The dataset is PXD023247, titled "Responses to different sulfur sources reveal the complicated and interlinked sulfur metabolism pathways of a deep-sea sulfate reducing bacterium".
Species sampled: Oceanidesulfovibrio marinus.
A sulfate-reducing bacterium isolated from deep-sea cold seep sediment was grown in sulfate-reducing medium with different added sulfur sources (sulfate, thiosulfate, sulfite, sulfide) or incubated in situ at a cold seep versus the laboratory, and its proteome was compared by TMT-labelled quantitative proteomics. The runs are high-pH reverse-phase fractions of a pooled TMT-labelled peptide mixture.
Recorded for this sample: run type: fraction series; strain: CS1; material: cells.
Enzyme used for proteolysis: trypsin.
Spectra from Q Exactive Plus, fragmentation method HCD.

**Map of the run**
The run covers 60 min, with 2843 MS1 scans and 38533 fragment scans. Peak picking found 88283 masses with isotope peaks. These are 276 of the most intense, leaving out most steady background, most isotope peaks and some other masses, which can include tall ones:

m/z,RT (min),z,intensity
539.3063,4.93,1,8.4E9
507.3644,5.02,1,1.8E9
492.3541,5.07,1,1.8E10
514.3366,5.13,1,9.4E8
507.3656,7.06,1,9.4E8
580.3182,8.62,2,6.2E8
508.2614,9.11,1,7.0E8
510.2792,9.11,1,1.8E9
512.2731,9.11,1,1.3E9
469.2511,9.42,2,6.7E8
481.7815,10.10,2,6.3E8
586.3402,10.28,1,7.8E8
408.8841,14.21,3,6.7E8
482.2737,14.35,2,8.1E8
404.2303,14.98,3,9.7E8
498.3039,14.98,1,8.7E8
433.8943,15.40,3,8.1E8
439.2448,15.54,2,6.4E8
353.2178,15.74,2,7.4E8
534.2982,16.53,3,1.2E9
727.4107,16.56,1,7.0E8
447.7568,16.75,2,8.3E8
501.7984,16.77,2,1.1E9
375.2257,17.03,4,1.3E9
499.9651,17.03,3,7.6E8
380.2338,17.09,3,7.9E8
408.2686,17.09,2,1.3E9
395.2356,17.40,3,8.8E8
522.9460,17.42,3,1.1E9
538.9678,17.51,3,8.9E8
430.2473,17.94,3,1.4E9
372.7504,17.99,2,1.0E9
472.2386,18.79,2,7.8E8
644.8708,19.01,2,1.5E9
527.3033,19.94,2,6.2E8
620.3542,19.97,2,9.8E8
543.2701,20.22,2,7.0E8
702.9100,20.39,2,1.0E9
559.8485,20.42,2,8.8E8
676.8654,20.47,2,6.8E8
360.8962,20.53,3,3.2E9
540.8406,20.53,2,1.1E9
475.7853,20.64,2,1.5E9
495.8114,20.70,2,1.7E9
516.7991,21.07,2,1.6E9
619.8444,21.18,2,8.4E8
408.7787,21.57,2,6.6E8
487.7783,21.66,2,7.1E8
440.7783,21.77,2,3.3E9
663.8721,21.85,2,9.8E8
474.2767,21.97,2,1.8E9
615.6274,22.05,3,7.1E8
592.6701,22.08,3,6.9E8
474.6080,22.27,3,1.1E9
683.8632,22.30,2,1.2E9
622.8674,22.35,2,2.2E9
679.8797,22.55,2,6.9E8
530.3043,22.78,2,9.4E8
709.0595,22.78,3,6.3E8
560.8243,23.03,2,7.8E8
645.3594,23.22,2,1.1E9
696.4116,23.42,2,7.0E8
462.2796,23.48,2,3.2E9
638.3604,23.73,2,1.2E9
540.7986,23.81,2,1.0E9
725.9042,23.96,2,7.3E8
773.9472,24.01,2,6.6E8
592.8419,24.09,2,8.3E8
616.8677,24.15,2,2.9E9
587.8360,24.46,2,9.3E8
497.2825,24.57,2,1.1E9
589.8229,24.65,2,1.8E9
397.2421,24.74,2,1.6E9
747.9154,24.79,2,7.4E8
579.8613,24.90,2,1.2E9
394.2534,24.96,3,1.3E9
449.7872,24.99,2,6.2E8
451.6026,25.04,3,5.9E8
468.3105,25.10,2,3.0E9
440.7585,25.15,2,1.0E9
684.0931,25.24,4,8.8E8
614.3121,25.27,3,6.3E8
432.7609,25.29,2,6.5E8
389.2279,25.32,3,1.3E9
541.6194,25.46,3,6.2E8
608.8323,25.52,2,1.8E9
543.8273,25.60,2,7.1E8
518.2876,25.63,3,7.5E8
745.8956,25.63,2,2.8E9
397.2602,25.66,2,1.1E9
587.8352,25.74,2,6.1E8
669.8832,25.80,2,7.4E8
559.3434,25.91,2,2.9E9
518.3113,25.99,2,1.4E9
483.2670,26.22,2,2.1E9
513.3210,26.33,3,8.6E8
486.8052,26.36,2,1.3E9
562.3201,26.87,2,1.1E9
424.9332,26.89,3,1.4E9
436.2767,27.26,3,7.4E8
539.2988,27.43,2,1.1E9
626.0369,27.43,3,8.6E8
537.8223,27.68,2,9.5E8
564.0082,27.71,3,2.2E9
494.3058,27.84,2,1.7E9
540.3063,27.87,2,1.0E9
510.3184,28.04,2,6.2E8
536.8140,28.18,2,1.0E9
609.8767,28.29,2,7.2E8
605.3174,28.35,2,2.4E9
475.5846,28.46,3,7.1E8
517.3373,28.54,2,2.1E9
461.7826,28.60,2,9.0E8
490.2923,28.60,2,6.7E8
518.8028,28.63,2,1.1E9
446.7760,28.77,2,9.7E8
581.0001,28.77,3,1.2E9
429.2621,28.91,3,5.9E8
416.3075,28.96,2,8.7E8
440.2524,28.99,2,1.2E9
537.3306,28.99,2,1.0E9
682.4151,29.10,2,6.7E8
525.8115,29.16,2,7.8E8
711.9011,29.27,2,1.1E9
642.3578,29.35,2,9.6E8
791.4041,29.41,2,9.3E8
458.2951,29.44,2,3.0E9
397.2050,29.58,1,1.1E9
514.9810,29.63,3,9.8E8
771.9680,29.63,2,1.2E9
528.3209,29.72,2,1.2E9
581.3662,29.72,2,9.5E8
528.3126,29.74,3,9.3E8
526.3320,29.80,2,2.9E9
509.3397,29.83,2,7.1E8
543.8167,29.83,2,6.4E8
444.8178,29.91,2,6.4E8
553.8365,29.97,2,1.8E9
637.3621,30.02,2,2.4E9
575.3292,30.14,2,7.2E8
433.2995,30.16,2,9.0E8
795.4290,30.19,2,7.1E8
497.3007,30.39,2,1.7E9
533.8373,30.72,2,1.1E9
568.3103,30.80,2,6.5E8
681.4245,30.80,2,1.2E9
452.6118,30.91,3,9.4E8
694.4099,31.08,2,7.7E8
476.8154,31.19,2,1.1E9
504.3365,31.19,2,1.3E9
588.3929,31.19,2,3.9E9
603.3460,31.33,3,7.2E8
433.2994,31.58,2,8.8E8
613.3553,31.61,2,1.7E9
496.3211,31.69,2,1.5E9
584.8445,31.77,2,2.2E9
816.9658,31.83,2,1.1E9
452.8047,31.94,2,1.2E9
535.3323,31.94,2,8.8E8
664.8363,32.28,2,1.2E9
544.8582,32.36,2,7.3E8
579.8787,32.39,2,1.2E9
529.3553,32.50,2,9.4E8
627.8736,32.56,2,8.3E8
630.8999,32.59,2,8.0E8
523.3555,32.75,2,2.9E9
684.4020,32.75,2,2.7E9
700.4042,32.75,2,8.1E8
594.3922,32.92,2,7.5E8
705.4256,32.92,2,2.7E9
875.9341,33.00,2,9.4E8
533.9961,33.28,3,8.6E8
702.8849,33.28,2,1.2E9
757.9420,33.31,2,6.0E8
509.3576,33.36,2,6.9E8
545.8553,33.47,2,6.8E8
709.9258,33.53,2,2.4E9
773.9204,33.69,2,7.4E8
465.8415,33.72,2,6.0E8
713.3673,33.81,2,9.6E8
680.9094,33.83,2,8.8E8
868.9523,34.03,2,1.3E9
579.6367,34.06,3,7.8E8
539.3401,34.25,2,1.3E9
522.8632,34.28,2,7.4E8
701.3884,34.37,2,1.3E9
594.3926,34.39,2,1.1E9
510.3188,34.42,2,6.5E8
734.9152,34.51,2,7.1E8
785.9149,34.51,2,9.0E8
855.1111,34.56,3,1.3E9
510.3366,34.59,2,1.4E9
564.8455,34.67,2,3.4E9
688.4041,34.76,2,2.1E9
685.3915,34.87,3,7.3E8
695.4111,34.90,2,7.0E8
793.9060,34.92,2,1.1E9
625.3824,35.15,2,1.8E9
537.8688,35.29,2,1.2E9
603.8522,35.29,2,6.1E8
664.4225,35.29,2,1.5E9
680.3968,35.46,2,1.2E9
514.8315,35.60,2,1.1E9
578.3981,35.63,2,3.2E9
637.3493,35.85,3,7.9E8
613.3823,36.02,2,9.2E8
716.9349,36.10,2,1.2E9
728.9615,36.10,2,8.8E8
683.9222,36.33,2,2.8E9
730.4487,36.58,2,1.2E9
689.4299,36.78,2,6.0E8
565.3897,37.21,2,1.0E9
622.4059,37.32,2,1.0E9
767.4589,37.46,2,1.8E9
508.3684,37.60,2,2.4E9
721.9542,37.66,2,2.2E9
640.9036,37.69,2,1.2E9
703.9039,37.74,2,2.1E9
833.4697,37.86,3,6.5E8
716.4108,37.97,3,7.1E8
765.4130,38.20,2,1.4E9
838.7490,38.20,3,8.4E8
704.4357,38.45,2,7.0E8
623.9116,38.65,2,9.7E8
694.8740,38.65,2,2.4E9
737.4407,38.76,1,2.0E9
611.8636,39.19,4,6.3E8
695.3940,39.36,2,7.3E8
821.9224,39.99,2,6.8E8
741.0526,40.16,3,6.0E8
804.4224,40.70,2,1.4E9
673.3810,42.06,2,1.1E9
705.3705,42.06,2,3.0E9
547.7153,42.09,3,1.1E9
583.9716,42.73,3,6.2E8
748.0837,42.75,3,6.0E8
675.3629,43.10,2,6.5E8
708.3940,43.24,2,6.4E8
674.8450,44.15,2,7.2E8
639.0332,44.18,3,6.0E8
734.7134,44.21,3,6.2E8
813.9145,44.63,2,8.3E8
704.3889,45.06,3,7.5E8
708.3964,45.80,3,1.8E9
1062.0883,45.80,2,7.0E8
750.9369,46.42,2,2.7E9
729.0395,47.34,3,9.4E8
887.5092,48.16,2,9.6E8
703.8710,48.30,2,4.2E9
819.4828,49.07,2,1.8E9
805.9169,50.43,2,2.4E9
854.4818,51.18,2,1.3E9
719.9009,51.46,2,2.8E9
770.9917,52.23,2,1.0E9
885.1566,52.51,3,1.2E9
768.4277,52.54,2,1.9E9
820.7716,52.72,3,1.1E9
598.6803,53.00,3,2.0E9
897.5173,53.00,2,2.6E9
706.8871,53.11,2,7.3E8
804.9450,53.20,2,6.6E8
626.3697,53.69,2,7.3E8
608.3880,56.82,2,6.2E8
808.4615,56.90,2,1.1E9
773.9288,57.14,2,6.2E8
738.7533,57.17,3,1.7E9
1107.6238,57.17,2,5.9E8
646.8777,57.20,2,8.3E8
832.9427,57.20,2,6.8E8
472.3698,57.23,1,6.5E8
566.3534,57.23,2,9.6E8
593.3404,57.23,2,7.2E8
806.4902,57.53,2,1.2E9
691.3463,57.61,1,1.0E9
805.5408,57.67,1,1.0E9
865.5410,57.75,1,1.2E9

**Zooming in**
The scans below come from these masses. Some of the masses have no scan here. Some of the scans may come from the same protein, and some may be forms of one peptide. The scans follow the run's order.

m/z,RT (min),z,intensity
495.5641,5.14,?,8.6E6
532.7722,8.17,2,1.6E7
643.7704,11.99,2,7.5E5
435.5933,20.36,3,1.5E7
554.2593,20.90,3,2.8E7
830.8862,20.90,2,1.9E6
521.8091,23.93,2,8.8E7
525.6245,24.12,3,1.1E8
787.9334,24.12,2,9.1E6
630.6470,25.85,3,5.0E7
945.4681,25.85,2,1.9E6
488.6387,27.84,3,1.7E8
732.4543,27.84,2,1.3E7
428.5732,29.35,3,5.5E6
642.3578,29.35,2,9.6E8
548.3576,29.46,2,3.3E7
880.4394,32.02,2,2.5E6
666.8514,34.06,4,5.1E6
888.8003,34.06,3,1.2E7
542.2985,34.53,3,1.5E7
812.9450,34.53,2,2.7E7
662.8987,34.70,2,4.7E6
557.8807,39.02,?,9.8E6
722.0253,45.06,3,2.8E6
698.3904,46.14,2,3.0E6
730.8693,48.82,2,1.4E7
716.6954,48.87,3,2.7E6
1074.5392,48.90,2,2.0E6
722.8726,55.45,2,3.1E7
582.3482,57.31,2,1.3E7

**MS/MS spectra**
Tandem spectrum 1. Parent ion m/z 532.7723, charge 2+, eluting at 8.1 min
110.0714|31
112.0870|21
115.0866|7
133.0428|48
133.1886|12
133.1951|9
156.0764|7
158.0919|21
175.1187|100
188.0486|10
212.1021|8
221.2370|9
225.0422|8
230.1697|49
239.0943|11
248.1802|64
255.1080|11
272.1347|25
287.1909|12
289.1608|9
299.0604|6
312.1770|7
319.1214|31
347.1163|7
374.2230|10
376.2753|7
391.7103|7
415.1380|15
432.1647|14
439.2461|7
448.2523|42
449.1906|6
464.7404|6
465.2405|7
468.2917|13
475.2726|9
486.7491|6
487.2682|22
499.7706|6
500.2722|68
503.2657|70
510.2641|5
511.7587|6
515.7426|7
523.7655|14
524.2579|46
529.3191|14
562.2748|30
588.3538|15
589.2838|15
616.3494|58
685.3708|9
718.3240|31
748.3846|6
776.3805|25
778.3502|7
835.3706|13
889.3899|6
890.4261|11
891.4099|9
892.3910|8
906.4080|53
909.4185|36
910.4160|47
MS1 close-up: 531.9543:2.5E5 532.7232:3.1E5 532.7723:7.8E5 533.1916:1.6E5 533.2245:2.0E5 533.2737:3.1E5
Interpretation: (tmt)-GSEIC(cam)NR
ID confidence: 0.99
Close rivals: n/a
Protein: Hydrogenase iron-sulfur subunit (E8L03_09640, A0ABX6NEY9)
Peak annotations: {"y1": 175.1187, "y2": 289.1608, "y3": 449.1906, "y4": 562.2748, "y6": 778.3502, "b1": 287.1909, "b2": 374.2230, "b3": 503.2657, "b4": 616.3494, "b5": 776.3805, "b6": 890.4261, "y1-NH3": 158.0919, "y2-NH3": 272.1347, "y3-NH3": 432.1647, "a3": 475.2726, "a4": 588.3538, "a5": 748.3846, "p-H2O 2+": 523.7655, "p-NH3 2+": 524.2579, "Imm-R-NH3": 112.0870, "Imm-C(cam)": 133.0428, "intact tag": 230.1697}

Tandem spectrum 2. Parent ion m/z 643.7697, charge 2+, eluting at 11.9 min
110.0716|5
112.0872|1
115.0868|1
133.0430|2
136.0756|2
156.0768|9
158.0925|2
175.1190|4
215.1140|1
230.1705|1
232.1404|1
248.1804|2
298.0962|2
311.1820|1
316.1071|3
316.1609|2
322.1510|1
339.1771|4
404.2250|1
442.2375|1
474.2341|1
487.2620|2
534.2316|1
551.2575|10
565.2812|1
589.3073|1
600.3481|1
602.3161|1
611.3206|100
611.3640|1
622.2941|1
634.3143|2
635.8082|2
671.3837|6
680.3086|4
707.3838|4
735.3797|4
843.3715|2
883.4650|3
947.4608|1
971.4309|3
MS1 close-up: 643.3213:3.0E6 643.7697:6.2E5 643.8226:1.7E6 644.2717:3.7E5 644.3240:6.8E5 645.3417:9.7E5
Interpretation: (tmt)-YGDDYQC(cam)H
ID confidence: 0.80
Close rivals: n/a
Protein: Hydrogenase iron-sulfur subunit (E8L03_09640, A0ABX6NEY9), if the peptide is right
Peak annotations: {"y1": 156.0768, "y2": 316.1071, "b3": 565.2812, "b4": 680.3086, "b5": 843.3715, "b6": 971.4309, "y2-H2O": 298.0962, "Imm-H": 110.0716, "Imm-C(cam)": 133.0430, "Imm-Y": 136.0756, "intact tag": 230.1705}

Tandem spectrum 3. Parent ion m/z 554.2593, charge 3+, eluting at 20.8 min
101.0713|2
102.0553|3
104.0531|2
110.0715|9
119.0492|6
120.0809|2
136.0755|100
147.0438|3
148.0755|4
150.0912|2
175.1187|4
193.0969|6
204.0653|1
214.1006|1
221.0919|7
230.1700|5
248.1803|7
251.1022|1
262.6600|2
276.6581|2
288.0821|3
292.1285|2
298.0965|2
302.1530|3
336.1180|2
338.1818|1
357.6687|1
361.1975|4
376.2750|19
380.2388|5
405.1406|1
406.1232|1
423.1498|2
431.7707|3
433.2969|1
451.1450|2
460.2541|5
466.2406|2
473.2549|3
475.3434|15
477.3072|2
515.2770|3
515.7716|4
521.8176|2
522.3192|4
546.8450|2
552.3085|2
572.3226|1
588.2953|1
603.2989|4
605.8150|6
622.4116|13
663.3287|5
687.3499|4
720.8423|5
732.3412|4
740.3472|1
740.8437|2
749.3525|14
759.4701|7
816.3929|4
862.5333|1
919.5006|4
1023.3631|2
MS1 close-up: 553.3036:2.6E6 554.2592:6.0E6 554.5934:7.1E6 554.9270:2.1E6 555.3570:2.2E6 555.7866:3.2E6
Interpretation: YGDDYQC(cam)HFVK(tmt)
ID confidence: 0.99
Close rivals: n/a
Protein: Hydrogenase iron-sulfur subunit (E8L03_09640, A0ABX6NEY9)
Peak annotations: {"y1": 376.2750, "y2": 475.3434, "y3": 622.4116, "y4": 759.4701, "y4 2+": 380.2388, "y5": 919.5006, "y5 2+": 460.2541, "y7 2+": 605.8150, "y8 2+": 663.3287, "y9 2+": 720.8423, "y10 2+": 749.3525, "b2": 221.0919, "b3": 336.1180, "b4": 451.1450, "y6-NH3 2+": 515.7716, "y10-H2O 2+": 740.3472, "y10-NH3 2+": 740.8437, "a2": 193.0969, "a4": 423.1498, "internal-GDD": 288.0821, "internal-YQ": 292.1285, "internal-C(cam)H": 298.0965, "Imm-Q": 101.0713, "Imm-H": 110.0715, "Imm-F": 120.0809, "Imm-Y": 136.0755, "intact tag": 230.1700}

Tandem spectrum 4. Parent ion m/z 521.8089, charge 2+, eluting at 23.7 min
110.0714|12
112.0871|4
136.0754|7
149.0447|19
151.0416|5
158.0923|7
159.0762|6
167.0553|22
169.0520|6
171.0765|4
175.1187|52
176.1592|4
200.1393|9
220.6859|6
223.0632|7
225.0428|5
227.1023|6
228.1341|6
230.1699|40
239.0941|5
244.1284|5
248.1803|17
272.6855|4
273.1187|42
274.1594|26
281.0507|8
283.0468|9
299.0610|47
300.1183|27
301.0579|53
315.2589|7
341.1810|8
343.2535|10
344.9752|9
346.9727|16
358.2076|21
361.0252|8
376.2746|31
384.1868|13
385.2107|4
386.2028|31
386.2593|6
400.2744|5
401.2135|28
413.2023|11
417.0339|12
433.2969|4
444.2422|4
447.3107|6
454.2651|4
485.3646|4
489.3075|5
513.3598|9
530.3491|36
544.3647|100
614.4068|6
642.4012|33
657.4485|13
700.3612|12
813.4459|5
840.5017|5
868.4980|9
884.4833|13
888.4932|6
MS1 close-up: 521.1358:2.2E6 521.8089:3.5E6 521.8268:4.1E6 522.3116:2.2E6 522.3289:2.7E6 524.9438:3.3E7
Interpretation: (tmt)-LGIEPER
ID confidence: 0.85
Close rivals: (tmt)-IGIEPER (confidence 0.05)
Protein: Hydrogenase iron-sulfur subunit (E8L03_09640, A0ABX6NEY9)
Peak annotations (first sequence): {"y1": 175.1187, "y3": 401.2135, "y6": 700.3612, "b1": 343.2535, "b2": 400.2744, "b3": 513.3598, "b4": 642.4012, "b6": 868.4980, "y1-NH3": 158.0923, "y3-NH3": 384.1868, "a1": 315.2589, "a3": 485.3646, "a4": 614.4068, "a6": 840.5017, "Imm-R-NH3": 112.0871, "intact tag": 230.1699}

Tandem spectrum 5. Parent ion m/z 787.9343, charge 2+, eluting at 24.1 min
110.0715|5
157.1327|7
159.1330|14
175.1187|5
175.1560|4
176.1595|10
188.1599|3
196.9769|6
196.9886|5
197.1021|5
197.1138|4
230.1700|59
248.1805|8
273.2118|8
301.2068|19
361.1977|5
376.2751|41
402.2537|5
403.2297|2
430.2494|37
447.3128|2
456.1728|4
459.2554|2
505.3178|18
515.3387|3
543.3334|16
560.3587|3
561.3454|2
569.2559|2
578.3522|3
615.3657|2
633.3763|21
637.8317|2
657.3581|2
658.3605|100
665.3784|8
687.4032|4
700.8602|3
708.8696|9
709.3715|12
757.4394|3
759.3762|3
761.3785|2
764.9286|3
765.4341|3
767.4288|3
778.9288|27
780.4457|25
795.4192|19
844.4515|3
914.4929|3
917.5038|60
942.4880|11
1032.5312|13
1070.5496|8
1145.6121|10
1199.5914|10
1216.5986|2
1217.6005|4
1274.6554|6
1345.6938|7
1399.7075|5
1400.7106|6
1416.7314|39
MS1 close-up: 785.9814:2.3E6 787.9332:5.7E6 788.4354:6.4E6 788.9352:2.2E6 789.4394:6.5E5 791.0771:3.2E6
Interpretation: (tmt)-AELDHFQEK(tmt)
ID confidence: 0.99
Close rivals: n/a
Protein: DUF169 domain-containing protein (DQK91_10965, A0A6P1ZIZ5)
Peak annotations: {"y1": 376.2751, "y2": 505.3178, "y3": 633.3763, "y4": 780.4457, "y5": 917.5038, "y5 2+": 459.2554, "y6": 1032.5312, "y7": 1145.6121, "y8": 1274.6554, "y8 2+": 637.8317, "b1": 301.2068, "b2": 430.2494, "b3": 543.3334, "b4": 658.3605, "b5": 795.4192, "b6": 942.4880, "b7": 1070.5496, "b8": 1199.5914, "y3-H2O": 615.3657, "a1": 273.2118, "a2": 402.2537, "a3": 515.3387, "a5": 767.4288, "a6": 914.4929, "p-H2O 2+": 778.9288, "Imm-H": 110.0715, "intact tag": 230.1700}

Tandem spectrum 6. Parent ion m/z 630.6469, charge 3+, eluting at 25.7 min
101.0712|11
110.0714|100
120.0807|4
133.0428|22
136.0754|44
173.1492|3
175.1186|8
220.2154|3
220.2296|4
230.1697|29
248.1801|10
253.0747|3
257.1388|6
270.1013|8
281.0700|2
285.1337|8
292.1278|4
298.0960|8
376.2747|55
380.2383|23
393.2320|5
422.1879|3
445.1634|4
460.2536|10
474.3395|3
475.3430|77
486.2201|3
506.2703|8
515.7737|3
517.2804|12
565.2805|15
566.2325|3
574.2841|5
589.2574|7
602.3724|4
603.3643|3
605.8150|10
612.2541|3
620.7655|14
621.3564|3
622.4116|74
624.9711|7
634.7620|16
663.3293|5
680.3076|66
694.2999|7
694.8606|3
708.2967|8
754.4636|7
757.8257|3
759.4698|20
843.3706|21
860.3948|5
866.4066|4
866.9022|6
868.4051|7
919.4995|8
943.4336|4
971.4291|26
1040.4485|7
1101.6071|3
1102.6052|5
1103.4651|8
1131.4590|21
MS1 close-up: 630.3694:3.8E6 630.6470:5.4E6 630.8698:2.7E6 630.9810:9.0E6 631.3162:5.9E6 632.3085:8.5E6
Against scan 3, this peptide measures about 229.16 Da heavier. Shared peaks include scan 3's y2, y3, y4, y4 2+, y5, y5 2+, y7 2+ and y8 2+. Shifted by that mass: scan 3's b3 to 565.2805, b4 to 680.3076.
Interpretation: (tmt)-YGDDYQC(cam)HFVK(tmt)
ID confidence: 0.99
Close rivals: n/a
Protein: Hydrogenase iron-sulfur subunit (E8L03_09640, A0ABX6NEY9)
Peak annotations: {"y1": 376.2747, "y2": 475.3430, "y3": 622.4116, "y4": 759.4698, "y4 2+": 380.2383, "y5": 919.4995, "y5 2+": 460.2536, "y7 2+": 605.8150, "y8 2+": 663.3293, "b1": 393.2320, "b3": 565.2805, "b4": 680.3076, "b5": 843.3706, "b6": 971.4291, "b7": 1131.4590, "b8 2+": 634.7620, "b9 2+": 708.2967, "b10 2+": 757.8257, "y6-NH3 2+": 515.7737, "a6": 943.4336, "a7": 1103.4651, "p-NH3 3+": 624.9711, "internal-HF-CO": 257.1388, "internal-C(cam)H-CO": 270.1013, "internal-HF": 285.1337, "internal-YQ": 292.1278, "internal-C(cam)H": 298.0960, "internal-C(cam)HF": 445.1634, "Imm-Q": 101.0712, "Imm-H": 110.0714, "Imm-F": 120.0807, "Imm-C(cam)": 133.0428, "Imm-Y": 136.0754, "intact tag": 230.1697}

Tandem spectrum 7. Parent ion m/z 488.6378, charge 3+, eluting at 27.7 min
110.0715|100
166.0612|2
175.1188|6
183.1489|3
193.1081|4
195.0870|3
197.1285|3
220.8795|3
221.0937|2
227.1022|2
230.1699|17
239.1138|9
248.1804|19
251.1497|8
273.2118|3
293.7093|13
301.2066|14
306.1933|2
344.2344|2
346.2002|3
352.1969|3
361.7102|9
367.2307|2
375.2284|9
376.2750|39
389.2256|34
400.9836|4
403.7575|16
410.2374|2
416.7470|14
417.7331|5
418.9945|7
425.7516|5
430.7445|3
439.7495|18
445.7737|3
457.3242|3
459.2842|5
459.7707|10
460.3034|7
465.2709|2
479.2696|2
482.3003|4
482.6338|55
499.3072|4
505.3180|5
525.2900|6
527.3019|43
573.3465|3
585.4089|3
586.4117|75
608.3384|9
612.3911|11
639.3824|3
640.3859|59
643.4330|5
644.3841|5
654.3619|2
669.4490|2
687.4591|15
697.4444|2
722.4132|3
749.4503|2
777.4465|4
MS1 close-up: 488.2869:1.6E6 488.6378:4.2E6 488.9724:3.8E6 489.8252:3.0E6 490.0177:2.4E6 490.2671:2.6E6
Interpretation: (tmt)-APEIHTPLK(tmt)
ID confidence: 0.99
Close rivals: n/a
Protein: DUF169 domain-containing protein (DQK91_10965, A0A6P1ZIZ5)
Peak annotations: {"y1": 376.2750, "y3": 586.4117, "y3 2+": 293.7093, "y4": 687.4591, "y4 2+": 344.2344, "b1": 301.2066, "b3": 527.3019, "b4": 640.3859, "b5": 777.4465, "b5 2+": 389.2256, "b6 2+": 439.7495, "y4-H2O": 669.4490, "y5-H2O 2+": 403.7575, "y6-H2O 2+": 460.3034, "y8-H2O 2+": 573.3465, "b6-H2O 2+": 430.7445, "b7-H2O 2+": 479.2696, "a1": 273.2118, "a3": 499.3072, "a4": 612.3911, "a5": 749.4503, "p-H2O 3+": 482.6338, "internal-PE": 227.1022, "internal-HT": 239.1138, "internal-IH": 251.1497, "internal-IHT": 352.1969, "Imm-H": 110.0715, "intact tag": 230.1699}

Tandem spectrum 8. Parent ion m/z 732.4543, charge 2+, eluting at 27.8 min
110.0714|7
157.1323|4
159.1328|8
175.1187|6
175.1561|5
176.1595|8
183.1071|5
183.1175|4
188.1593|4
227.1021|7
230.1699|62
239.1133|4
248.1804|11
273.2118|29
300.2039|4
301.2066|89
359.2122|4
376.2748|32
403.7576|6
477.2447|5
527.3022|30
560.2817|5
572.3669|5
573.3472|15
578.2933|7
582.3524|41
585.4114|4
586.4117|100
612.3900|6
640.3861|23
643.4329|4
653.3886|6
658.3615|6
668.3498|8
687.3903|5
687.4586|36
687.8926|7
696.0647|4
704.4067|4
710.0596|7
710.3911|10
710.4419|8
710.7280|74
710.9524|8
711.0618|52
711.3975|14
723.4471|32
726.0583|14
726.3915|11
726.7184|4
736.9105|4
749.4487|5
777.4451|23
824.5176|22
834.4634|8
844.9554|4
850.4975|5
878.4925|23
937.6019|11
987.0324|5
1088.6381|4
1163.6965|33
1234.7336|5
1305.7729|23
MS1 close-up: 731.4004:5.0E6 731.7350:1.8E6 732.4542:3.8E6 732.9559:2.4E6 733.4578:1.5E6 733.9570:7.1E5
The same neutral mass as scan 7, in a different charge state and at about the same time. The peaks in common include that scan's b1, b3, b4, b5, y1, y3 and y4.
Interpretation: (tmt)-APEIHTPLK(tmt)
ID confidence: 0.99
Close rivals: n/a
Protein: DUF169 domain-containing protein (DQK91_10965, A0A6P1ZIZ5)
Peak annotations: {"y1": 376.2748, "y3": 586.4117, "y4": 687.4586, "y5": 824.5176, "y6": 937.6019, "y8": 1163.6965, "y8 2+": 582.3524, "b1": 301.2066, "b3": 527.3022, "b4": 640.3861, "b5": 777.4451, "b6": 878.4925, "b8": 1088.6381, "y5-H2O 2+": 403.7576, "y8-H2O 2+": 573.3472, "a1": 273.2118, "a4": 612.3900, "a5": 749.4487, "a6": 850.4975, "p-H2O 2+": 723.4471, "internal-PE": 227.1021, "internal-HT": 239.1133, "internal-PEIH": 477.2447, "internal-PEIHT": 578.2933, "Imm-H": 110.0714, "intact tag": 230.1699}

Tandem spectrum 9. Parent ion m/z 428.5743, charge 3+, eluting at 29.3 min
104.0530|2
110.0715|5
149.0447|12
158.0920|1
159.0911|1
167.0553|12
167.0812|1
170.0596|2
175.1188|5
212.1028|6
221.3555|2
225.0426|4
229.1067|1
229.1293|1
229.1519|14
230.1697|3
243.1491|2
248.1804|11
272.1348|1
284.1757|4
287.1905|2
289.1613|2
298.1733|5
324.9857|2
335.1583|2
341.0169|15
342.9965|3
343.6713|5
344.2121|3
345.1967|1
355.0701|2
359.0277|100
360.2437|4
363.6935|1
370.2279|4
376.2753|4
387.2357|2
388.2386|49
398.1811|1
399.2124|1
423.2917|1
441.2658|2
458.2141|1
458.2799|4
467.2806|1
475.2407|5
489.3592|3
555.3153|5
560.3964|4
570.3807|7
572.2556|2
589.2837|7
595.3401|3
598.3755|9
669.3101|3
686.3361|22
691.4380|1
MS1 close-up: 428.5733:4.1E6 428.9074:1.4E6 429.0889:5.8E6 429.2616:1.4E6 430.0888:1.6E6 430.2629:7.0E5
Interpretation: (tmt)-GTPLPNWNR
ID confidence: 0.99
Close rivals: n/a
Protein: Hydrogenase iron-sulfur subunit (E8L03_09640, A0ABX6NEY9)
Peak annotations: {"y1": 175.1188, "y2": 289.1613, "y3": 475.2407, "y4": 589.2837, "y5": 686.3361, "y5 2+": 343.6713, "b1": 287.1905, "b2": 388.2386, "b4": 598.3755, "y1-NH3": 158.0920, "y2-NH3": 272.1348, "y3-NH3": 458.2141, "y4-NH3": 572.2556, "y5-NH3": 669.3101, "y5-NH3 2+": 335.1583, "b2-H2O": 370.2279, "b3-H2O": 467.2806, "a2": 360.2437, "a4": 570.3807, "internal-PNW": 398.1811, "Imm-W": 159.0911, "intact tag": 230.1697}

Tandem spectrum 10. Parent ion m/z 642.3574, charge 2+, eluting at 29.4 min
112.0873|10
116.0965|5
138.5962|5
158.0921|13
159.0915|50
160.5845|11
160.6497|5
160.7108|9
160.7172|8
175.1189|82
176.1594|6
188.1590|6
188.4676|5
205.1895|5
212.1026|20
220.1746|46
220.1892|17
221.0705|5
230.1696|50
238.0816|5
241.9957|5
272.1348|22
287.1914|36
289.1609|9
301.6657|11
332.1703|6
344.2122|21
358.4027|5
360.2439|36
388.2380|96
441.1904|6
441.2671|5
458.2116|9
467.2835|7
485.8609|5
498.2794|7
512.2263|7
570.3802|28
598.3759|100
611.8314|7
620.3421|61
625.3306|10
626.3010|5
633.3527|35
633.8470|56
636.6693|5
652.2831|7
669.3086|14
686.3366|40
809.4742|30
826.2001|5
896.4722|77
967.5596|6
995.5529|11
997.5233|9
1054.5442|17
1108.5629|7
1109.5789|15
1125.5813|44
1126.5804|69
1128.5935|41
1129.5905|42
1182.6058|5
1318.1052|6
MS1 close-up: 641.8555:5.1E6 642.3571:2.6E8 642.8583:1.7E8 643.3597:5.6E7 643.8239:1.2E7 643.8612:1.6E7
The same neutral mass as scan 9, at another charge and at about the same time. Shared peaks include scan 9's b1, b2, b4, y1, y2 and y5.
Interpretation: (tmt)-GTPLPNWNR
ID confidence: 0.99
Close rivals: n/a
Protein: Hydrogenase iron-sulfur subunit (E8L03_09640, A0ABX6NEY9)
Peak annotations: {"y1": 175.1189, "y2": 289.1609, "y5": 686.3366, "y7": 896.4722, "y8": 997.5233, "b1": 287.1914, "b2": 388.2380, "b4": 598.3759, "b6": 809.4742, "b7": 995.5529, "b8": 1109.5789, "y1-NH3": 158.0921, "y2-NH3": 272.1348, "y3-NH3": 458.2116, "y5-NH3": 669.3086, "b3-H2O": 467.2835, "a2": 360.2439, "a4": 570.3802, "a7": 967.5596, "p-H2O 2+": 633.3527, "p-NH3 2+": 633.8470, "internal-PN": 212.1026, "internal-PNWN": 512.2263, "Imm-R-NH3": 112.0873, "Imm-W": 159.0915, "intact tag": 230.1696}

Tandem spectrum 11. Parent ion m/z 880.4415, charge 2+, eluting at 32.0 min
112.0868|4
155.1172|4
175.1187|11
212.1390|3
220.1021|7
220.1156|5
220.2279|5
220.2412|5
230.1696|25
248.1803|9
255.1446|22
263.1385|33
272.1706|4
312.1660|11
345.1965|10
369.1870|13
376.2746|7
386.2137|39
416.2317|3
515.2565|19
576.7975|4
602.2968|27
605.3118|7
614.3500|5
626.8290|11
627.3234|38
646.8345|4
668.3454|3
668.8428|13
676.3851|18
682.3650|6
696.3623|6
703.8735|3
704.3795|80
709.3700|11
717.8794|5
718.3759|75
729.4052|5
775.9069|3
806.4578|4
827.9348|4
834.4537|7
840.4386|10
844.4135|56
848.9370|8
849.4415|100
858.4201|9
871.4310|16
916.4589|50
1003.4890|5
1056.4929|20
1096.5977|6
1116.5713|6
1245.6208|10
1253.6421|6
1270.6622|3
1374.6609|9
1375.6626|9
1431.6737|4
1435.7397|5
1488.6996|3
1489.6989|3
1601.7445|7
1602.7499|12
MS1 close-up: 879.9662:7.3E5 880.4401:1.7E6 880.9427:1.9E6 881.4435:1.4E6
Interpretation: (tmt)-Q(-nh3)YTVPDSIEEGGPR
ID confidence: 0.70
Close rivals: n/a
Protein: Hydrogenase iron-sulfur subunit (E8L03_09640, A0ABX6NEY9), if the peptide is right
Peak annotations: {"y1": 175.1187, "y2": 272.1706, "y4": 386.2137, "y5": 515.2565, "y8": 844.4135, "y10": 1056.4929, "b3": 605.3118, "b4": 704.3795, "b6": 916.4589, "b7": 1003.4890, "b8": 1116.5713, "b9": 1245.6208, "b10": 1374.6609, "b11": 1431.6737, "b12": 1488.6996, "y2-NH3": 255.1446, "y3-NH3": 312.1660, "y4-NH3": 369.1870, "a4": 676.3851, "p-H2O 2+": 871.4310, "Imm-R-NH3": 112.0868, "intact tag": 230.1696, "b10 iso1": 1375.6626, "b12 iso1": 1489.6989}

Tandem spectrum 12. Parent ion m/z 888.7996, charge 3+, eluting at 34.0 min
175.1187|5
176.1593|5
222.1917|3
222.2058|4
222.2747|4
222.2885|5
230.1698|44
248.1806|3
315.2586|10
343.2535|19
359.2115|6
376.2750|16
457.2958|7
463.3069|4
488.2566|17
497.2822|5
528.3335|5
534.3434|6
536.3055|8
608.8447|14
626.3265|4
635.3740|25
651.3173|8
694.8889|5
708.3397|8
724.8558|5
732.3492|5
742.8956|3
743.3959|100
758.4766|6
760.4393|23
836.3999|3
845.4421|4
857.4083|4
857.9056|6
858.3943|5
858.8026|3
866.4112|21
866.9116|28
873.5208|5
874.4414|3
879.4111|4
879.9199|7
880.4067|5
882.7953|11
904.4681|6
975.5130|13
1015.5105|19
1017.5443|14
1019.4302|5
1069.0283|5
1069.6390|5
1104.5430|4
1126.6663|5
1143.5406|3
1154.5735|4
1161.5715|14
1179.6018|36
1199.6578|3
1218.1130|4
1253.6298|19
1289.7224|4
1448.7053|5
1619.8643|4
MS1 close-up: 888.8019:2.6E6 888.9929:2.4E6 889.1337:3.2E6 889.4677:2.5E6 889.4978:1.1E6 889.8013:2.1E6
Interpretation: (tmt)-INAGSSSITRPGDGFPGADVC(cam)K(tmt)
ID confidence: 0.90
Close rivals: n/a
Protein: DUF169 domain-containing protein (DQK91_10965, A0A6P1ZIZ5)
Peak annotations: {"y1": 376.2750, "y2": 536.3055, "y3": 635.3740, "y7": 975.5130, "y7 2+": 488.2566, "y9": 1179.6018, "y12": 1448.7053, "y12 2+": 724.8558, "y19 2+": 1069.0283, "y20 2+": 1104.5430, "y21 2+": 1161.5715, "b1": 343.2535, "b2": 457.2958, "b3": 528.3335, "b10 2+": 608.8447, "b13 2+": 743.3959, "b15 2+": 845.4421, "b19 2+": 1015.5105, "b10-NH3": 1199.6578, "a1": 315.2586, "p-H2O 3+": 882.7953, "intact tag": 230.1698}
Likely co-fragmented peptide: (tmt)-EEYGPVLPEASK(tmt) (2+), giving y2 463.3069, y3 534.3434, b3 651.3173, b4 708.3397, y5 760.4393, y6 873.5208, b7 1017.5443, y8 1069.6390, y9 1126.6663, y10 1289.7224

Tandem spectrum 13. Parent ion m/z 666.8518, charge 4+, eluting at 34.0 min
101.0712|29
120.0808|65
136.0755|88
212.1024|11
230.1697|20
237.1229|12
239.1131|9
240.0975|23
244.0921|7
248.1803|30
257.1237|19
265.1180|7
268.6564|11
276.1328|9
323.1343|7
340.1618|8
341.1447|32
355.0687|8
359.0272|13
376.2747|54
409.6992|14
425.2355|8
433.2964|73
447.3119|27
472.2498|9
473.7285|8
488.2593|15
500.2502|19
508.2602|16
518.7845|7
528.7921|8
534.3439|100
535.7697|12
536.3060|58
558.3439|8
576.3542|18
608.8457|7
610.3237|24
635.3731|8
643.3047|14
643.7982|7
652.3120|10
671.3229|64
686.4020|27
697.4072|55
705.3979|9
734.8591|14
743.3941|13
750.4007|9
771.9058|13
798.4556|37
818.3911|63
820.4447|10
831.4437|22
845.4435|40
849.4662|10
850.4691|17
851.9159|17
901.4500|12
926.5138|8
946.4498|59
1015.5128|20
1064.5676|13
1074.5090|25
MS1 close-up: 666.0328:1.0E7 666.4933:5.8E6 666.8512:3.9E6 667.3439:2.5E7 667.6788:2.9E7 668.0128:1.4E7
Same neutral mass as scan 12, at another charge and at about the same time. Shared peaks include that scan's b10 2+, b13 2+, b15 2+, b19 2+, y1, y2, y3 and y7 2+.
Interpretation: (tmt)-INAGSSSITRPGDGFPGADVC(cam)K(tmt)
ID confidence: 0.90
Close rivals: n/a
Protein: DUF169 domain-containing protein (DQK91_10965, A0A6P1ZIZ5)
Peak annotations: {"y1": 376.2747, "y2": 536.3060, "y2 2+": 268.6564, "y3": 635.3731, "y4": 750.4007, "y7 2+": 488.2593, "b10 2+": 608.8457, "b13 2+": 743.3941, "b14 2+": 771.9058, "b15 2+": 845.4435, "b19 2+": 1015.5128, "y15-NH3 2+": 901.4500, "internal-GAD": 244.0921, "internal-PGAD": 341.1447, "Imm-F": 120.0808, "intact tag": 230.1697}

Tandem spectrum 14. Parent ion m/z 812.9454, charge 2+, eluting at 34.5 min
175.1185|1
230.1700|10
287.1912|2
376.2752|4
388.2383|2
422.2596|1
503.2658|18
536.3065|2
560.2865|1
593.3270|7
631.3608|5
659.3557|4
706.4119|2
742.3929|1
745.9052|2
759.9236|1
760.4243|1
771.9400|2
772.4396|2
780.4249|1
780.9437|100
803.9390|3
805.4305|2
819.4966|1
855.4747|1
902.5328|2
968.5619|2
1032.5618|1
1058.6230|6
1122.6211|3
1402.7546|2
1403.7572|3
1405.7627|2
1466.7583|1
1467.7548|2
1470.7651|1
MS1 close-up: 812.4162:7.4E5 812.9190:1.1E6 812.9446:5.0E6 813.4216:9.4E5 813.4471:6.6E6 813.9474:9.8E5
Interpretation: (tmt)-GTDGVM(ox)LLGC(cam)K(tmt)
ID confidence: 0.99
Close rivals: n/a
Protein: Hydrogenase iron-sulfur subunit (E8L03_09640, A0ABX6NEY9)
Peak annotations: {"y1": 376.2752, "y2": 536.3065, "y3": 593.3270, "y4": 706.4119, "y5": 819.4966, "y8": 1122.6211, "b1": 287.1912, "b2": 388.2383, "b3": 503.2658, "b4": 560.2865, "b5": 659.3557, "b8": 1032.5618, "y6-CH4SO": 902.5328, "y8-CH4SO": 1058.6230, "b6-CH4SO": 742.3929, "b7-CH4SO": 855.4747, "b8-CH4SO": 968.5619, "a5": 631.3608, "p-CH4SO 2+": 780.9437, "p-H2O 2+": 803.9390, "intact tag": 230.1700}

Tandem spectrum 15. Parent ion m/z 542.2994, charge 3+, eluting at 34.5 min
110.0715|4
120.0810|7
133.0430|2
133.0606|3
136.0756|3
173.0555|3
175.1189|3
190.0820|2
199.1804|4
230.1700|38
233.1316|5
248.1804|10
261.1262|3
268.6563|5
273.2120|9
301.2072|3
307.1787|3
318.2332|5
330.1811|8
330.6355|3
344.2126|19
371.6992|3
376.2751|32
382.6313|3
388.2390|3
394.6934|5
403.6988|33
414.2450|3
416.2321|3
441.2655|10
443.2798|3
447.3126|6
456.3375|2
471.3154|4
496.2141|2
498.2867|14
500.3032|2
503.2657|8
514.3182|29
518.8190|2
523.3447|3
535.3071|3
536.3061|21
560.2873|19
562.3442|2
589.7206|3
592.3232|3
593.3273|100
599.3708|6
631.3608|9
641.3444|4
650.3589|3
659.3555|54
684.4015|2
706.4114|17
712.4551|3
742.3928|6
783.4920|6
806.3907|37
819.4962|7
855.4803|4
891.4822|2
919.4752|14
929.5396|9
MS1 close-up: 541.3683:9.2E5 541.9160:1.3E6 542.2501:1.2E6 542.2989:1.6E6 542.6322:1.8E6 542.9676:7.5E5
Same neutral mass as scan 14, in a different charge state and at about the same time. Recurring here: that scan's b3, b4, b5, y1, y2, y3, y4 and y5.
Interpretation: (tmt)-GTDGVM(ox)LLGC(cam)K(tmt)
ID confidence: 0.99
Close rivals: n/a
Protein: Hydrogenase iron-sulfur subunit (E8L03_09640, A0ABX6NEY9)
Peak annotations: {"y1": 376.2751, "y2": 536.3061, "y2 2+": 268.6563, "y3": 593.3273, "y4": 706.4114, "y5": 819.4962, "b2": 388.2390, "b3": 503.2657, "b4": 560.2873, "b5": 659.3555, "b6": 806.3907, "b7": 919.4752, "b5-H2O": 641.3444, "b6-CH4SO": 742.3928, "b7-CH4SO": 855.4803, "a5": 631.3608, "a7": 891.4822, "internal-DG": 173.0555, "internal-M(ox)L-CO": 233.1316, "internal-M(ox)L": 261.1262, "Imm-C(cam)": 133.0430, "intact tag": 230.1700}

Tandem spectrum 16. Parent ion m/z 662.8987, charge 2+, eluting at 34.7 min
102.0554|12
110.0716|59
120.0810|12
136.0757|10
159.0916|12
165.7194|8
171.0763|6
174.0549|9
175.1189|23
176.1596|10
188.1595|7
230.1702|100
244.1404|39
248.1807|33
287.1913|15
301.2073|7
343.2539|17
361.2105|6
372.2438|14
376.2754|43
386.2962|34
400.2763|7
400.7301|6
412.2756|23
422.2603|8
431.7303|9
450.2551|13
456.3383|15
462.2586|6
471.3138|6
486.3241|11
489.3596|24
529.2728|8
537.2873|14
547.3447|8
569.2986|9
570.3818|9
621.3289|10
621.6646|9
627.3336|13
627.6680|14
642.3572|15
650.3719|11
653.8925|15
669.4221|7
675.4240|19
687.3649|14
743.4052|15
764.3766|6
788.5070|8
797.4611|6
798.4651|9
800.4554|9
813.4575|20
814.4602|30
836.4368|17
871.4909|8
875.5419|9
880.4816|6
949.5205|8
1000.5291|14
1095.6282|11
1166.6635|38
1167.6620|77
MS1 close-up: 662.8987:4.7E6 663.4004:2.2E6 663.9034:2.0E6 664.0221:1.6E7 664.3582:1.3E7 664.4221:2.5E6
Interpretation: (tmt)-GYSLGELK(tmt)
ID confidence: 0.99
Close rivals: n/a
Protein: Peptidase C39 domain-containing protein (E8L03_20165, A0ABX6NK89)
Peak annotations: {"y1": 376.2754, "y2": 489.3596, "y4": 675.4240, "y5": 788.5070, "y6": 875.5419, "b1": 287.1913, "b2": 450.2551, "b3": 537.2873, "b4": 650.3719, "b6": 836.4368, "b7": 949.5205, "a2": 422.2603, "p-H2O 2+": 653.8925, "Imm-E": 102.0554, "Imm-Y": 136.0757, "intact tag": 230.1702}

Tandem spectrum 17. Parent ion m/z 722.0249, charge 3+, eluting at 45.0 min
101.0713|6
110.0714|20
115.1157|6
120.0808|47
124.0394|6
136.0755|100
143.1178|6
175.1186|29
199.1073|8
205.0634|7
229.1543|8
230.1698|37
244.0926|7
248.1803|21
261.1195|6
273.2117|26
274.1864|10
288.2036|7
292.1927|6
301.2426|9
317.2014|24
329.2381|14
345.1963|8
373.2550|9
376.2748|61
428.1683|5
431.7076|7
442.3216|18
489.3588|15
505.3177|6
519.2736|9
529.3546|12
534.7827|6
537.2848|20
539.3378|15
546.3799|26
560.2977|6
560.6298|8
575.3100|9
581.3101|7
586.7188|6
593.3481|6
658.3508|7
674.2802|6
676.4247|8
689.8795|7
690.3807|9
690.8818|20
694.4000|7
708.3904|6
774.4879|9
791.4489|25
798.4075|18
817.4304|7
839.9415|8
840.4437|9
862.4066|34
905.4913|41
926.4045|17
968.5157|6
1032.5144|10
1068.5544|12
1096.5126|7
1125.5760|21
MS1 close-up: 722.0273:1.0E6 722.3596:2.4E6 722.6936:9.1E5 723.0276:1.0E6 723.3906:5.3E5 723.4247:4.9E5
Interpretation: (tmt)-VISFDNYGIGM(ox)M(ox)SDVVR
ID confidence: 0.99
Close rivals: n/a
Protein: Hydrogenase iron-sulfur subunit (E8L03_09640, A0ABX6NEY9)
Peak annotations: {"y1": 175.1186, "y2": 274.1864, "y3": 373.2550, "y5": 575.3100, "y8": 926.4045, "y10": 1096.5126, "b1": 329.2381, "b2": 442.3216, "b3": 529.3546, "b4": 676.4247, "b5": 791.4489, "b6": 905.4913, "b7": 1068.5544, "b8": 1125.5760, "y6-CH4SO": 658.3508, "y8-CH4SO": 862.4066, "y10-CH4SO": 1032.5144, "a1": 301.2426, "internal-GM(ox)": 205.0634, "Imm-F": 120.0808, "Imm-Y": 136.0755, "intact tag": 230.1698}

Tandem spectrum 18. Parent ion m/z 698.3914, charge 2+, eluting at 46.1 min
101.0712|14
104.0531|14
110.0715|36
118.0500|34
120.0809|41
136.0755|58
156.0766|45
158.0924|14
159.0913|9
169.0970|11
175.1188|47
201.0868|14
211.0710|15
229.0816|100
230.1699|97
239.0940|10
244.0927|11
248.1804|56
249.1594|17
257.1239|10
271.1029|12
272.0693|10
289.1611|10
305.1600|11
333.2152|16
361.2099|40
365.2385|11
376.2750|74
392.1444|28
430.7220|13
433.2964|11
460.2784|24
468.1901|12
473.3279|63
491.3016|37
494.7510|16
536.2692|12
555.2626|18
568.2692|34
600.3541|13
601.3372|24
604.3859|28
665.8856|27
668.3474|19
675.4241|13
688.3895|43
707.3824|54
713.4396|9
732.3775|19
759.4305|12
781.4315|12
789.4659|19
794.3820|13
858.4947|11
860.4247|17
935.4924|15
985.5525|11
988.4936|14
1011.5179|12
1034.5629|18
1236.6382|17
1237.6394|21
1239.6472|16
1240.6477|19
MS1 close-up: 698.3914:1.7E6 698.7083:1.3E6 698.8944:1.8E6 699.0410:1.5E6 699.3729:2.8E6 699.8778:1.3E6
Interpretation: (tmt)-MVLDAVGASFR as its M+1 isotope
ID confidence: 0.99
Close rivals: n/a
Protein: histidine kinase (E8L03_19855, A0ABX6NK24)
Peak annotations: {"y1": 175.1188, "y7": 707.3824, "y9": 935.4924, "y10": 1034.5629, "b1": 361.2099, "b2": 460.2784, "b4": 688.3895, "b5": 759.4305, "b6": 858.4947, "y1-NH3": 158.0924, "y2-NH3": 305.1600, "a1": 333.2152, "Imm-M": 104.0531, "Imm-F": 120.0809, "intact tag": 230.1699}

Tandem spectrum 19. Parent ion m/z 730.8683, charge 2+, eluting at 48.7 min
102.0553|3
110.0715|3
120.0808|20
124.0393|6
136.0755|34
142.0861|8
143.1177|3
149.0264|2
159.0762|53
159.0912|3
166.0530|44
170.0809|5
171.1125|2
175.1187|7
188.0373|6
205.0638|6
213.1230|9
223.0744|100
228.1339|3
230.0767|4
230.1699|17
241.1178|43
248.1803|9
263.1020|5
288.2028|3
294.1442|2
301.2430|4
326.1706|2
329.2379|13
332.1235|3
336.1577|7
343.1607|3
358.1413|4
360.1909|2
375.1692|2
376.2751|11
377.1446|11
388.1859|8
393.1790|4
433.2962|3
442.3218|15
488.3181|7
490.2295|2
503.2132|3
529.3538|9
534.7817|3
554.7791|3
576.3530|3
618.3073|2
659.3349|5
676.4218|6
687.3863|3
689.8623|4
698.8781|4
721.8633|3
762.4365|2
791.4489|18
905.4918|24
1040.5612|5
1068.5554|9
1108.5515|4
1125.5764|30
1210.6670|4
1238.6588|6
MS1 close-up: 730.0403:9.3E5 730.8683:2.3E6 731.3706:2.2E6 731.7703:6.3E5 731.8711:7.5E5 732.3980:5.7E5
Compared with scan 17, the neutral mass is about 703.33 Da lighter. Shared peaks include scan 17's b1, b2, b3, b4, b5, b6, b7 and b8. Shifted by that mass: that scan's y8 to 223.0744 (y2 here), y10 to 393.1790 (y4 here).
Interpretation: (tmt)-VISFDNYGIGM(ox)
ID confidence: 0.99
Close rivals: n/a
Protein: Hydrogenase iron-sulfur subunit (E8L03_09640, A0ABX6NEY9)
Peak annotations: {"y1": 166.0530, "y2": 223.0744, "y3": 336.1577, "y4": 393.1790, "b1": 329.2379, "b2": 442.3218, "b3": 529.3538, "b4": 676.4218, "b5": 791.4489, "b6": 905.4918, "b7": 1068.5554, "b8": 1125.5764, "b9": 1238.6588, "y1-CH4SO": 102.0553, "y2-CH4SO": 159.0762, "y2-H2O": 205.0638, "y4-H2O": 375.1692, "b8-NH3": 1108.5515, "a1": 301.2430, "a7": 1040.5612, "a9": 1210.6670, "p-H2O 2+": 721.8633, "internal-GI-CO": 143.1177, "internal-GI": 171.1125, "internal-GIG": 228.1339, "internal-DN": 230.0767, "internal-FD": 263.1020, "internal-FDN": 377.1446, "Imm-F": 120.0808, "Imm-Y": 136.0755, "intact tag": 230.1699}

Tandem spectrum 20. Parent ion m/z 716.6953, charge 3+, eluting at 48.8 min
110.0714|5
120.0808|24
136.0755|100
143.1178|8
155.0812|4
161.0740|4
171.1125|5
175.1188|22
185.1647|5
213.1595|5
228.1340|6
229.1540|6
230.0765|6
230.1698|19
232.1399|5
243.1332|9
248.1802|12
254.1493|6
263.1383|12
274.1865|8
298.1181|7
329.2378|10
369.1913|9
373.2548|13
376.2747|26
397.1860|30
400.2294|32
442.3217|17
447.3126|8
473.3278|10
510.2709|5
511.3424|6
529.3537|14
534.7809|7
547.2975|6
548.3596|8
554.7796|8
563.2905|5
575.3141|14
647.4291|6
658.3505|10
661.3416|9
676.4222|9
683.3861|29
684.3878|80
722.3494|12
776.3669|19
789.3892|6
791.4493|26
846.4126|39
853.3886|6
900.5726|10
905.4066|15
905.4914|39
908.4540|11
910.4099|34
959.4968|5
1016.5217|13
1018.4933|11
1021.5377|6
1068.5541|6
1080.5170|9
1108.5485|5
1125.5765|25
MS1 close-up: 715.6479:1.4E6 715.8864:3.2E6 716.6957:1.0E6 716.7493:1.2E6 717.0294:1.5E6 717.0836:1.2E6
Compared with scan 17, the neutral mass is about 15.99 Da lighter. Recurring here: scan 17's b5, b6, b7, b8, y1, y2, y3 and y5. Shifted by that mass: scan 17's y8 to 910.4099, y10 to 1080.5170.
Interpretation: (tmt)-VISFDNYGIGMM(ox)SDVVR
ID confidence: 0.95
Close rivals: (tmt)-VISFDNYGIGM(ox)MSDVVR (confidence 0.05)
Protein: Hydrogenase iron-sulfur subunit (E8L03_09640, A0ABX6NEY9)
Peak annotations (first sequence): {"y1": 175.1188, "y2": 274.1865, "y3": 373.2548, "y5": 575.3141, "y6": 722.3494, "y7": 853.3886, "y8": 910.4099, "y10": 1080.5170, "b1": 329.2378, "b2": 442.3217, "b3": 529.3537, "b4": 676.4222, "b5": 791.4493, "b6": 905.4914, "b7": 1068.5541, "b8": 1125.5765, "y6-CH4SO": 658.3505, "y7-CH4SO": 789.3892, "y8-CH4SO": 846.4126, "y9-CH4SO": 959.4968, "y10-CH4SO": 1016.5217, "b3-H2O": 511.3424, "b8-NH3": 1108.5485, "internal-GI-CO": 143.1178, "internal-GI": 171.1125, "internal-GIG": 228.1340, "internal-DN": 230.0765, "Imm-F": 120.0808, "Imm-Y": 136.0755, "intact tag": 230.1698}

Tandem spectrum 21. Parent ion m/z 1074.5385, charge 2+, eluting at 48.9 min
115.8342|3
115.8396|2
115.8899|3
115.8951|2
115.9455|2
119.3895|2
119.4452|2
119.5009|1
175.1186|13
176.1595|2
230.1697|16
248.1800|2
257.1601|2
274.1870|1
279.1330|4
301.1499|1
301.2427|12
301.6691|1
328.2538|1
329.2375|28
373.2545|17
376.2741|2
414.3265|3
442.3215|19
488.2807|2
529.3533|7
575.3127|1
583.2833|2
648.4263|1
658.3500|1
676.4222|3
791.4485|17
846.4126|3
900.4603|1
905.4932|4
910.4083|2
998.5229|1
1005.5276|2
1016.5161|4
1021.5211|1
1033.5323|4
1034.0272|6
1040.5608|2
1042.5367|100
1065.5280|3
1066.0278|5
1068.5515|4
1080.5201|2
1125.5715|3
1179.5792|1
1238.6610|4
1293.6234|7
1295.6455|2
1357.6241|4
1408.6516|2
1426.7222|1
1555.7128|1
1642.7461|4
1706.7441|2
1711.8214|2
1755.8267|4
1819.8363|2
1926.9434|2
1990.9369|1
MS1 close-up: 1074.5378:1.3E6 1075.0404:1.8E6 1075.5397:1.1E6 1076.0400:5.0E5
The same neutral mass as scan 20, in a different charge state and at about the same time. Recurring here: that scan's b7, b8, y1, y2, y3, y5, y8 and y10.
Interpretation: (tmt)-VISFDNYGIGMM(ox)SDVVR
ID confidence: 0.90
Close rivals: (tmt)-VISFDNYGIGM(ox)MSDVVR (confidence 0.05)
Protein: Hydrogenase iron-sulfur subunit (E8L03_09640, A0ABX6NEY9)
Peak annotations (first sequence): {"y1": 175.1186, "y2": 274.1870, "y3": 373.2545, "y4": 488.2807, "y5": 575.3127, "y8": 910.4083, "y10": 1080.5201, "y12": 1357.6241, "y15": 1706.7441, "y16": 1819.8363, "b1": 329.2375, "b2": 442.3215, "b3": 529.3533, "b4": 676.4222, "b5": 791.4485, "b6": 905.4932, "b7": 1068.5515, "b8": 1125.5715, "b9": 1238.6610, "b11": 1426.7222, "y2-NH3": 257.1601, "y6-CH4SO": 658.3500, "y8-CH4SO": 846.4126, "y10-CH4SO": 1016.5161, "y11-CH4SO": 1179.5792, "y12-CH4SO": 1293.6234, "y13-CH4SO": 1408.6516, "y14-CH4SO": 1555.7128, "y15-CH4SO": 1642.7461, "y16-CH4SO": 1755.8267, "b14-CH4SO": 1711.8214, "a1": 301.2427, "a2": 414.3265, "a4": 648.4263, "a7": 1040.5608, "p-CH4SO 2+": 1042.5367, "p-H2O 2+": 1065.5280, "p-NH3 2+": 1066.0278, "intact tag": 230.1697}

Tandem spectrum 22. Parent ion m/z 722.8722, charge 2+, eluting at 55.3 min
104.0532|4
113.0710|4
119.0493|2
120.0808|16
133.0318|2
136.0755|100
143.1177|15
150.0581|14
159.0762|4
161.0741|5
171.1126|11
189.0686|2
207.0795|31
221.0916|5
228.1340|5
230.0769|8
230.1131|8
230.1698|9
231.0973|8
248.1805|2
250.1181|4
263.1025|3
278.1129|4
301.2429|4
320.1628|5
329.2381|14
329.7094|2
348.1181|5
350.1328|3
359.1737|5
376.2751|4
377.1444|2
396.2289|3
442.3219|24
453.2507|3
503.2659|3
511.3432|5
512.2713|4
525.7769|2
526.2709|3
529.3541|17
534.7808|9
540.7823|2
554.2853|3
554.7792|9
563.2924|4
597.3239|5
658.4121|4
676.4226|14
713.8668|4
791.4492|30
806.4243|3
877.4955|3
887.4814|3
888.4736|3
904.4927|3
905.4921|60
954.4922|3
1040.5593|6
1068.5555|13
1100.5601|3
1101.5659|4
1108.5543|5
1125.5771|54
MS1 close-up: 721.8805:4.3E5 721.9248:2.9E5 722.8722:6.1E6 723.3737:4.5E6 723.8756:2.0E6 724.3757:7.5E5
Compared with scan 19, the neutral mass is about 15.99 Da lighter. The peaks in common include scan 19's b1, b2, b3, b4, b5, b6, b7 and b8. Shifted by that mass: scan 19's y1 to 150.0581, y2 to 207.0795, y3 to 320.1628.
Interpretation: (tmt)-VISFDNYGIGM
ID confidence: 0.99
Close rivals: n/a
Protein: Hydrogenase iron-sulfur subunit (E8L03_09640, A0ABX6NEY9)
Peak annotations: {"y1": 150.0581, "y2": 207.0795, "y3": 320.1628, "b1": 329.2381, "b2": 442.3219, "b3": 529.3541, "b4": 676.4226, "b5": 791.4492, "b6": 905.4921, "b7": 1068.5555, "b8": 1125.5771, "y2-H2O": 189.0686, "y4-H2O": 359.1737, "b3-H2O": 511.3432, "b4-H2O": 658.4121, "b6-H2O": 887.4814, "b6-NH3": 888.4736, "b8-NH3": 1108.5543, "a1": 301.2429, "a6": 877.4955, "a7": 1040.5593, "p-H2O 2+": 713.8668, "internal-GI-CO": 143.1177, "internal-GI": 171.1126, "internal-YG": 221.0916, "internal-GIG": 228.1340, "internal-DN": 230.0769, "internal-NY-CO": 250.1181, "internal-FD": 263.1025, "internal-NY": 278.1129, "internal-SFD": 350.1328, "internal-FDN": 377.1444, "Imm-M": 104.0532, "Imm-F": 120.0808, "Imm-Y": 136.0755, "intact tag": 230.1698}

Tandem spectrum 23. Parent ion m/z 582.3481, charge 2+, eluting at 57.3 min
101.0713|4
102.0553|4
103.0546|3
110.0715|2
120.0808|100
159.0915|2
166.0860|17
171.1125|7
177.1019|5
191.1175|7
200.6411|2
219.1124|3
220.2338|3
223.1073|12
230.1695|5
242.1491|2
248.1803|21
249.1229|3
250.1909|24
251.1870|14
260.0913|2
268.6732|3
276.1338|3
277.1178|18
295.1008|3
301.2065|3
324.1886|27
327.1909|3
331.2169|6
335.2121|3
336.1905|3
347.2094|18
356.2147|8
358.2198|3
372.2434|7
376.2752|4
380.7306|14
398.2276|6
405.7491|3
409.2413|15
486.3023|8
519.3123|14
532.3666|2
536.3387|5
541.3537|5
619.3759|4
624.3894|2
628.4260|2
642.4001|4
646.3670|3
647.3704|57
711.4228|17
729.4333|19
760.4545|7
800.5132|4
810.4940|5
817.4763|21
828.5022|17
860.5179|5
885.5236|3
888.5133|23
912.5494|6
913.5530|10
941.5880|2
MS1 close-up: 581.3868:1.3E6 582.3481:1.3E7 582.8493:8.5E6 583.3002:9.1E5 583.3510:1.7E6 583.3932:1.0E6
Interpretation: (tmt)-TPLTSVLGF
ID confidence: 0.99
Close rivals: n/a
Protein: histidine kinase (E8L03_19855, A0ABX6NK24)
Peak annotations: {"y1": 166.0860, "y2": 223.1073, "y3": 336.1905, "b1": 331.2169, "b3": 541.3537, "b4": 642.4001, "b5": 729.4333, "b6": 828.5022, "b7": 941.5880, "b4-H2O": 624.3894, "b5-H2O": 711.4228, "b6-H2O": 810.4940, "Imm-F": 120.0808, "intact tag": 230.1695}

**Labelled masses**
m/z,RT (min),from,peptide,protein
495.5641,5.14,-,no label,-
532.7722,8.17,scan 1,(tmt)-GSEIC(cam)NR,Hydrogenase iron-sulfur subunit (A0ABX6NEY9)
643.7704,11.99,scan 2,(tmt)-YGDDYQC(cam)H (uncertain),"Hydrogenase iron-sulfur subunit (A0ABX6NEY9), if the peptide is right"
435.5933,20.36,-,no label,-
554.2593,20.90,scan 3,YGDDYQC(cam)HFVK(tmt),Hydrogenase iron-sulfur subunit (A0ABX6NEY9)
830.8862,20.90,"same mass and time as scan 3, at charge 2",YGDDYQC(cam)HFVK(tmt),Hydrogenase iron-sulfur subunit (A0ABX6NEY9)
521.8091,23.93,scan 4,(tmt)-LGIEPER,Hydrogenase iron-sulfur subunit (A0ABX6NEY9)
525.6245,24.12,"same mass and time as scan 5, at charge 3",(tmt)-AELDHFQEK(tmt),DUF169 domain-containing protein (A0A6P1ZIZ5)
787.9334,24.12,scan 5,(tmt)-AELDHFQEK(tmt),DUF169 domain-containing protein (A0A6P1ZIZ5)
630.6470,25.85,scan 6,(tmt)-YGDDYQC(cam)HFVK(tmt),Hydrogenase iron-sulfur subunit (A0ABX6NEY9)
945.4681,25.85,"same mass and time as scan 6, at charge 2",(tmt)-YGDDYQC(cam)HFVK(tmt),Hydrogenase iron-sulfur subunit (A0ABX6NEY9)
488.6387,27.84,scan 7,(tmt)-APEIHTPLK(tmt),DUF169 domain-containing protein (A0A6P1ZIZ5)
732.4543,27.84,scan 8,(tmt)-APEIHTPLK(tmt),DUF169 domain-containing protein (A0A6P1ZIZ5)
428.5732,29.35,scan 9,(tmt)-GTPLPNWNR,Hydrogenase iron-sulfur subunit (A0ABX6NEY9)
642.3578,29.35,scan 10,(tmt)-GTPLPNWNR,Hydrogenase iron-sulfur subunit (A0ABX6NEY9)
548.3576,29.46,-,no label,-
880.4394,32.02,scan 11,(tmt)-Q(-nh3)YTVPDSIEEGGPR (uncertain),"Hydrogenase iron-sulfur subunit (A0ABX6NEY9), if the peptide is right"
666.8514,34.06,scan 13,(tmt)-INAGSSSITRPGDGFPGADVC(cam)K(tmt),DUF169 domain-containing protein (A0A6P1ZIZ5)
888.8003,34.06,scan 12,(tmt)-INAGSSSITRPGDGFPGADVC(cam)K(tmt),DUF169 domain-containing protein (A0A6P1ZIZ5)
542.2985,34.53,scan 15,(tmt)-GTDGVM(ox)LLGC(cam)K(tmt),Hydrogenase iron-sulfur subunit (A0ABX6NEY9)
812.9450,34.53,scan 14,(tmt)-GTDGVM(ox)LLGC(cam)K(tmt),Hydrogenase iron-sulfur subunit (A0ABX6NEY9)
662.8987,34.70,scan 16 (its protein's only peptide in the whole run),(tmt)-GYSLGELK(tmt),Peptidase C39 domain-containing protein (A0ABX6NK89) (rests on one peptide)
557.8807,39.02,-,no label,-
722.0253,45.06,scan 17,(tmt)-VISFDNYGIGM(ox)M(ox)SDVVR,Hydrogenase iron-sulfur subunit (A0ABX6NEY9)
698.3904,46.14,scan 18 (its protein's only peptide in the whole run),(tmt)-MVLDAVGASFR as its M+1 isotope,histidine kinase (A0ABX6NK24) (rests on one peptide)
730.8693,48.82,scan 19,(tmt)-VISFDNYGIGM(ox),Hydrogenase iron-sulfur subunit (A0ABX6NEY9)
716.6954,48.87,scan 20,(tmt)-VISFDNYGIGMM(ox)SDVVR (site uncertain),Hydrogenase iron-sulfur subunit (A0ABX6NEY9)
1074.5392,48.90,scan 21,(tmt)-VISFDNYGIGMM(ox)SDVVR (site uncertain),Hydrogenase iron-sulfur subunit (A0ABX6NEY9)
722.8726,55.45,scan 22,(tmt)-VISFDNYGIGM,Hydrogenase iron-sulfur subunit (A0ABX6NEY9)
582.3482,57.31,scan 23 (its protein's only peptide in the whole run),(tmt)-TPLTSVLGF,histidine kinase (A0ABX6NK24) (rests on one peptide)

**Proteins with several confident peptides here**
- Scans 1, 3, 4, 6, 9, 10, 14, 15, 17, 19, 20, 21 and 22: 7 peptides of Hydrogenase iron-sulfur subunit (E8L03_09640, A0ABX6NEY9). These scans cover residues 580-588, 603-619, 684-712 and 724-730 of its 766 residues. Scans 2 and 11 may belong here too.
- Scans 5, 7, 8, 12 and 13: 3 peptides of DUF169 domain-containing protein (DQK91_10965, A0A6P1ZIZ5). These scans cover residues 30-47 and 226-247 of its 258 residues.
- Scans 18 and 23: 2 peptides of histidine kinase (E8L03_19855, A0ABX6NK24). These scans cover residues 647-657 and 764-772 of its 1016 residues.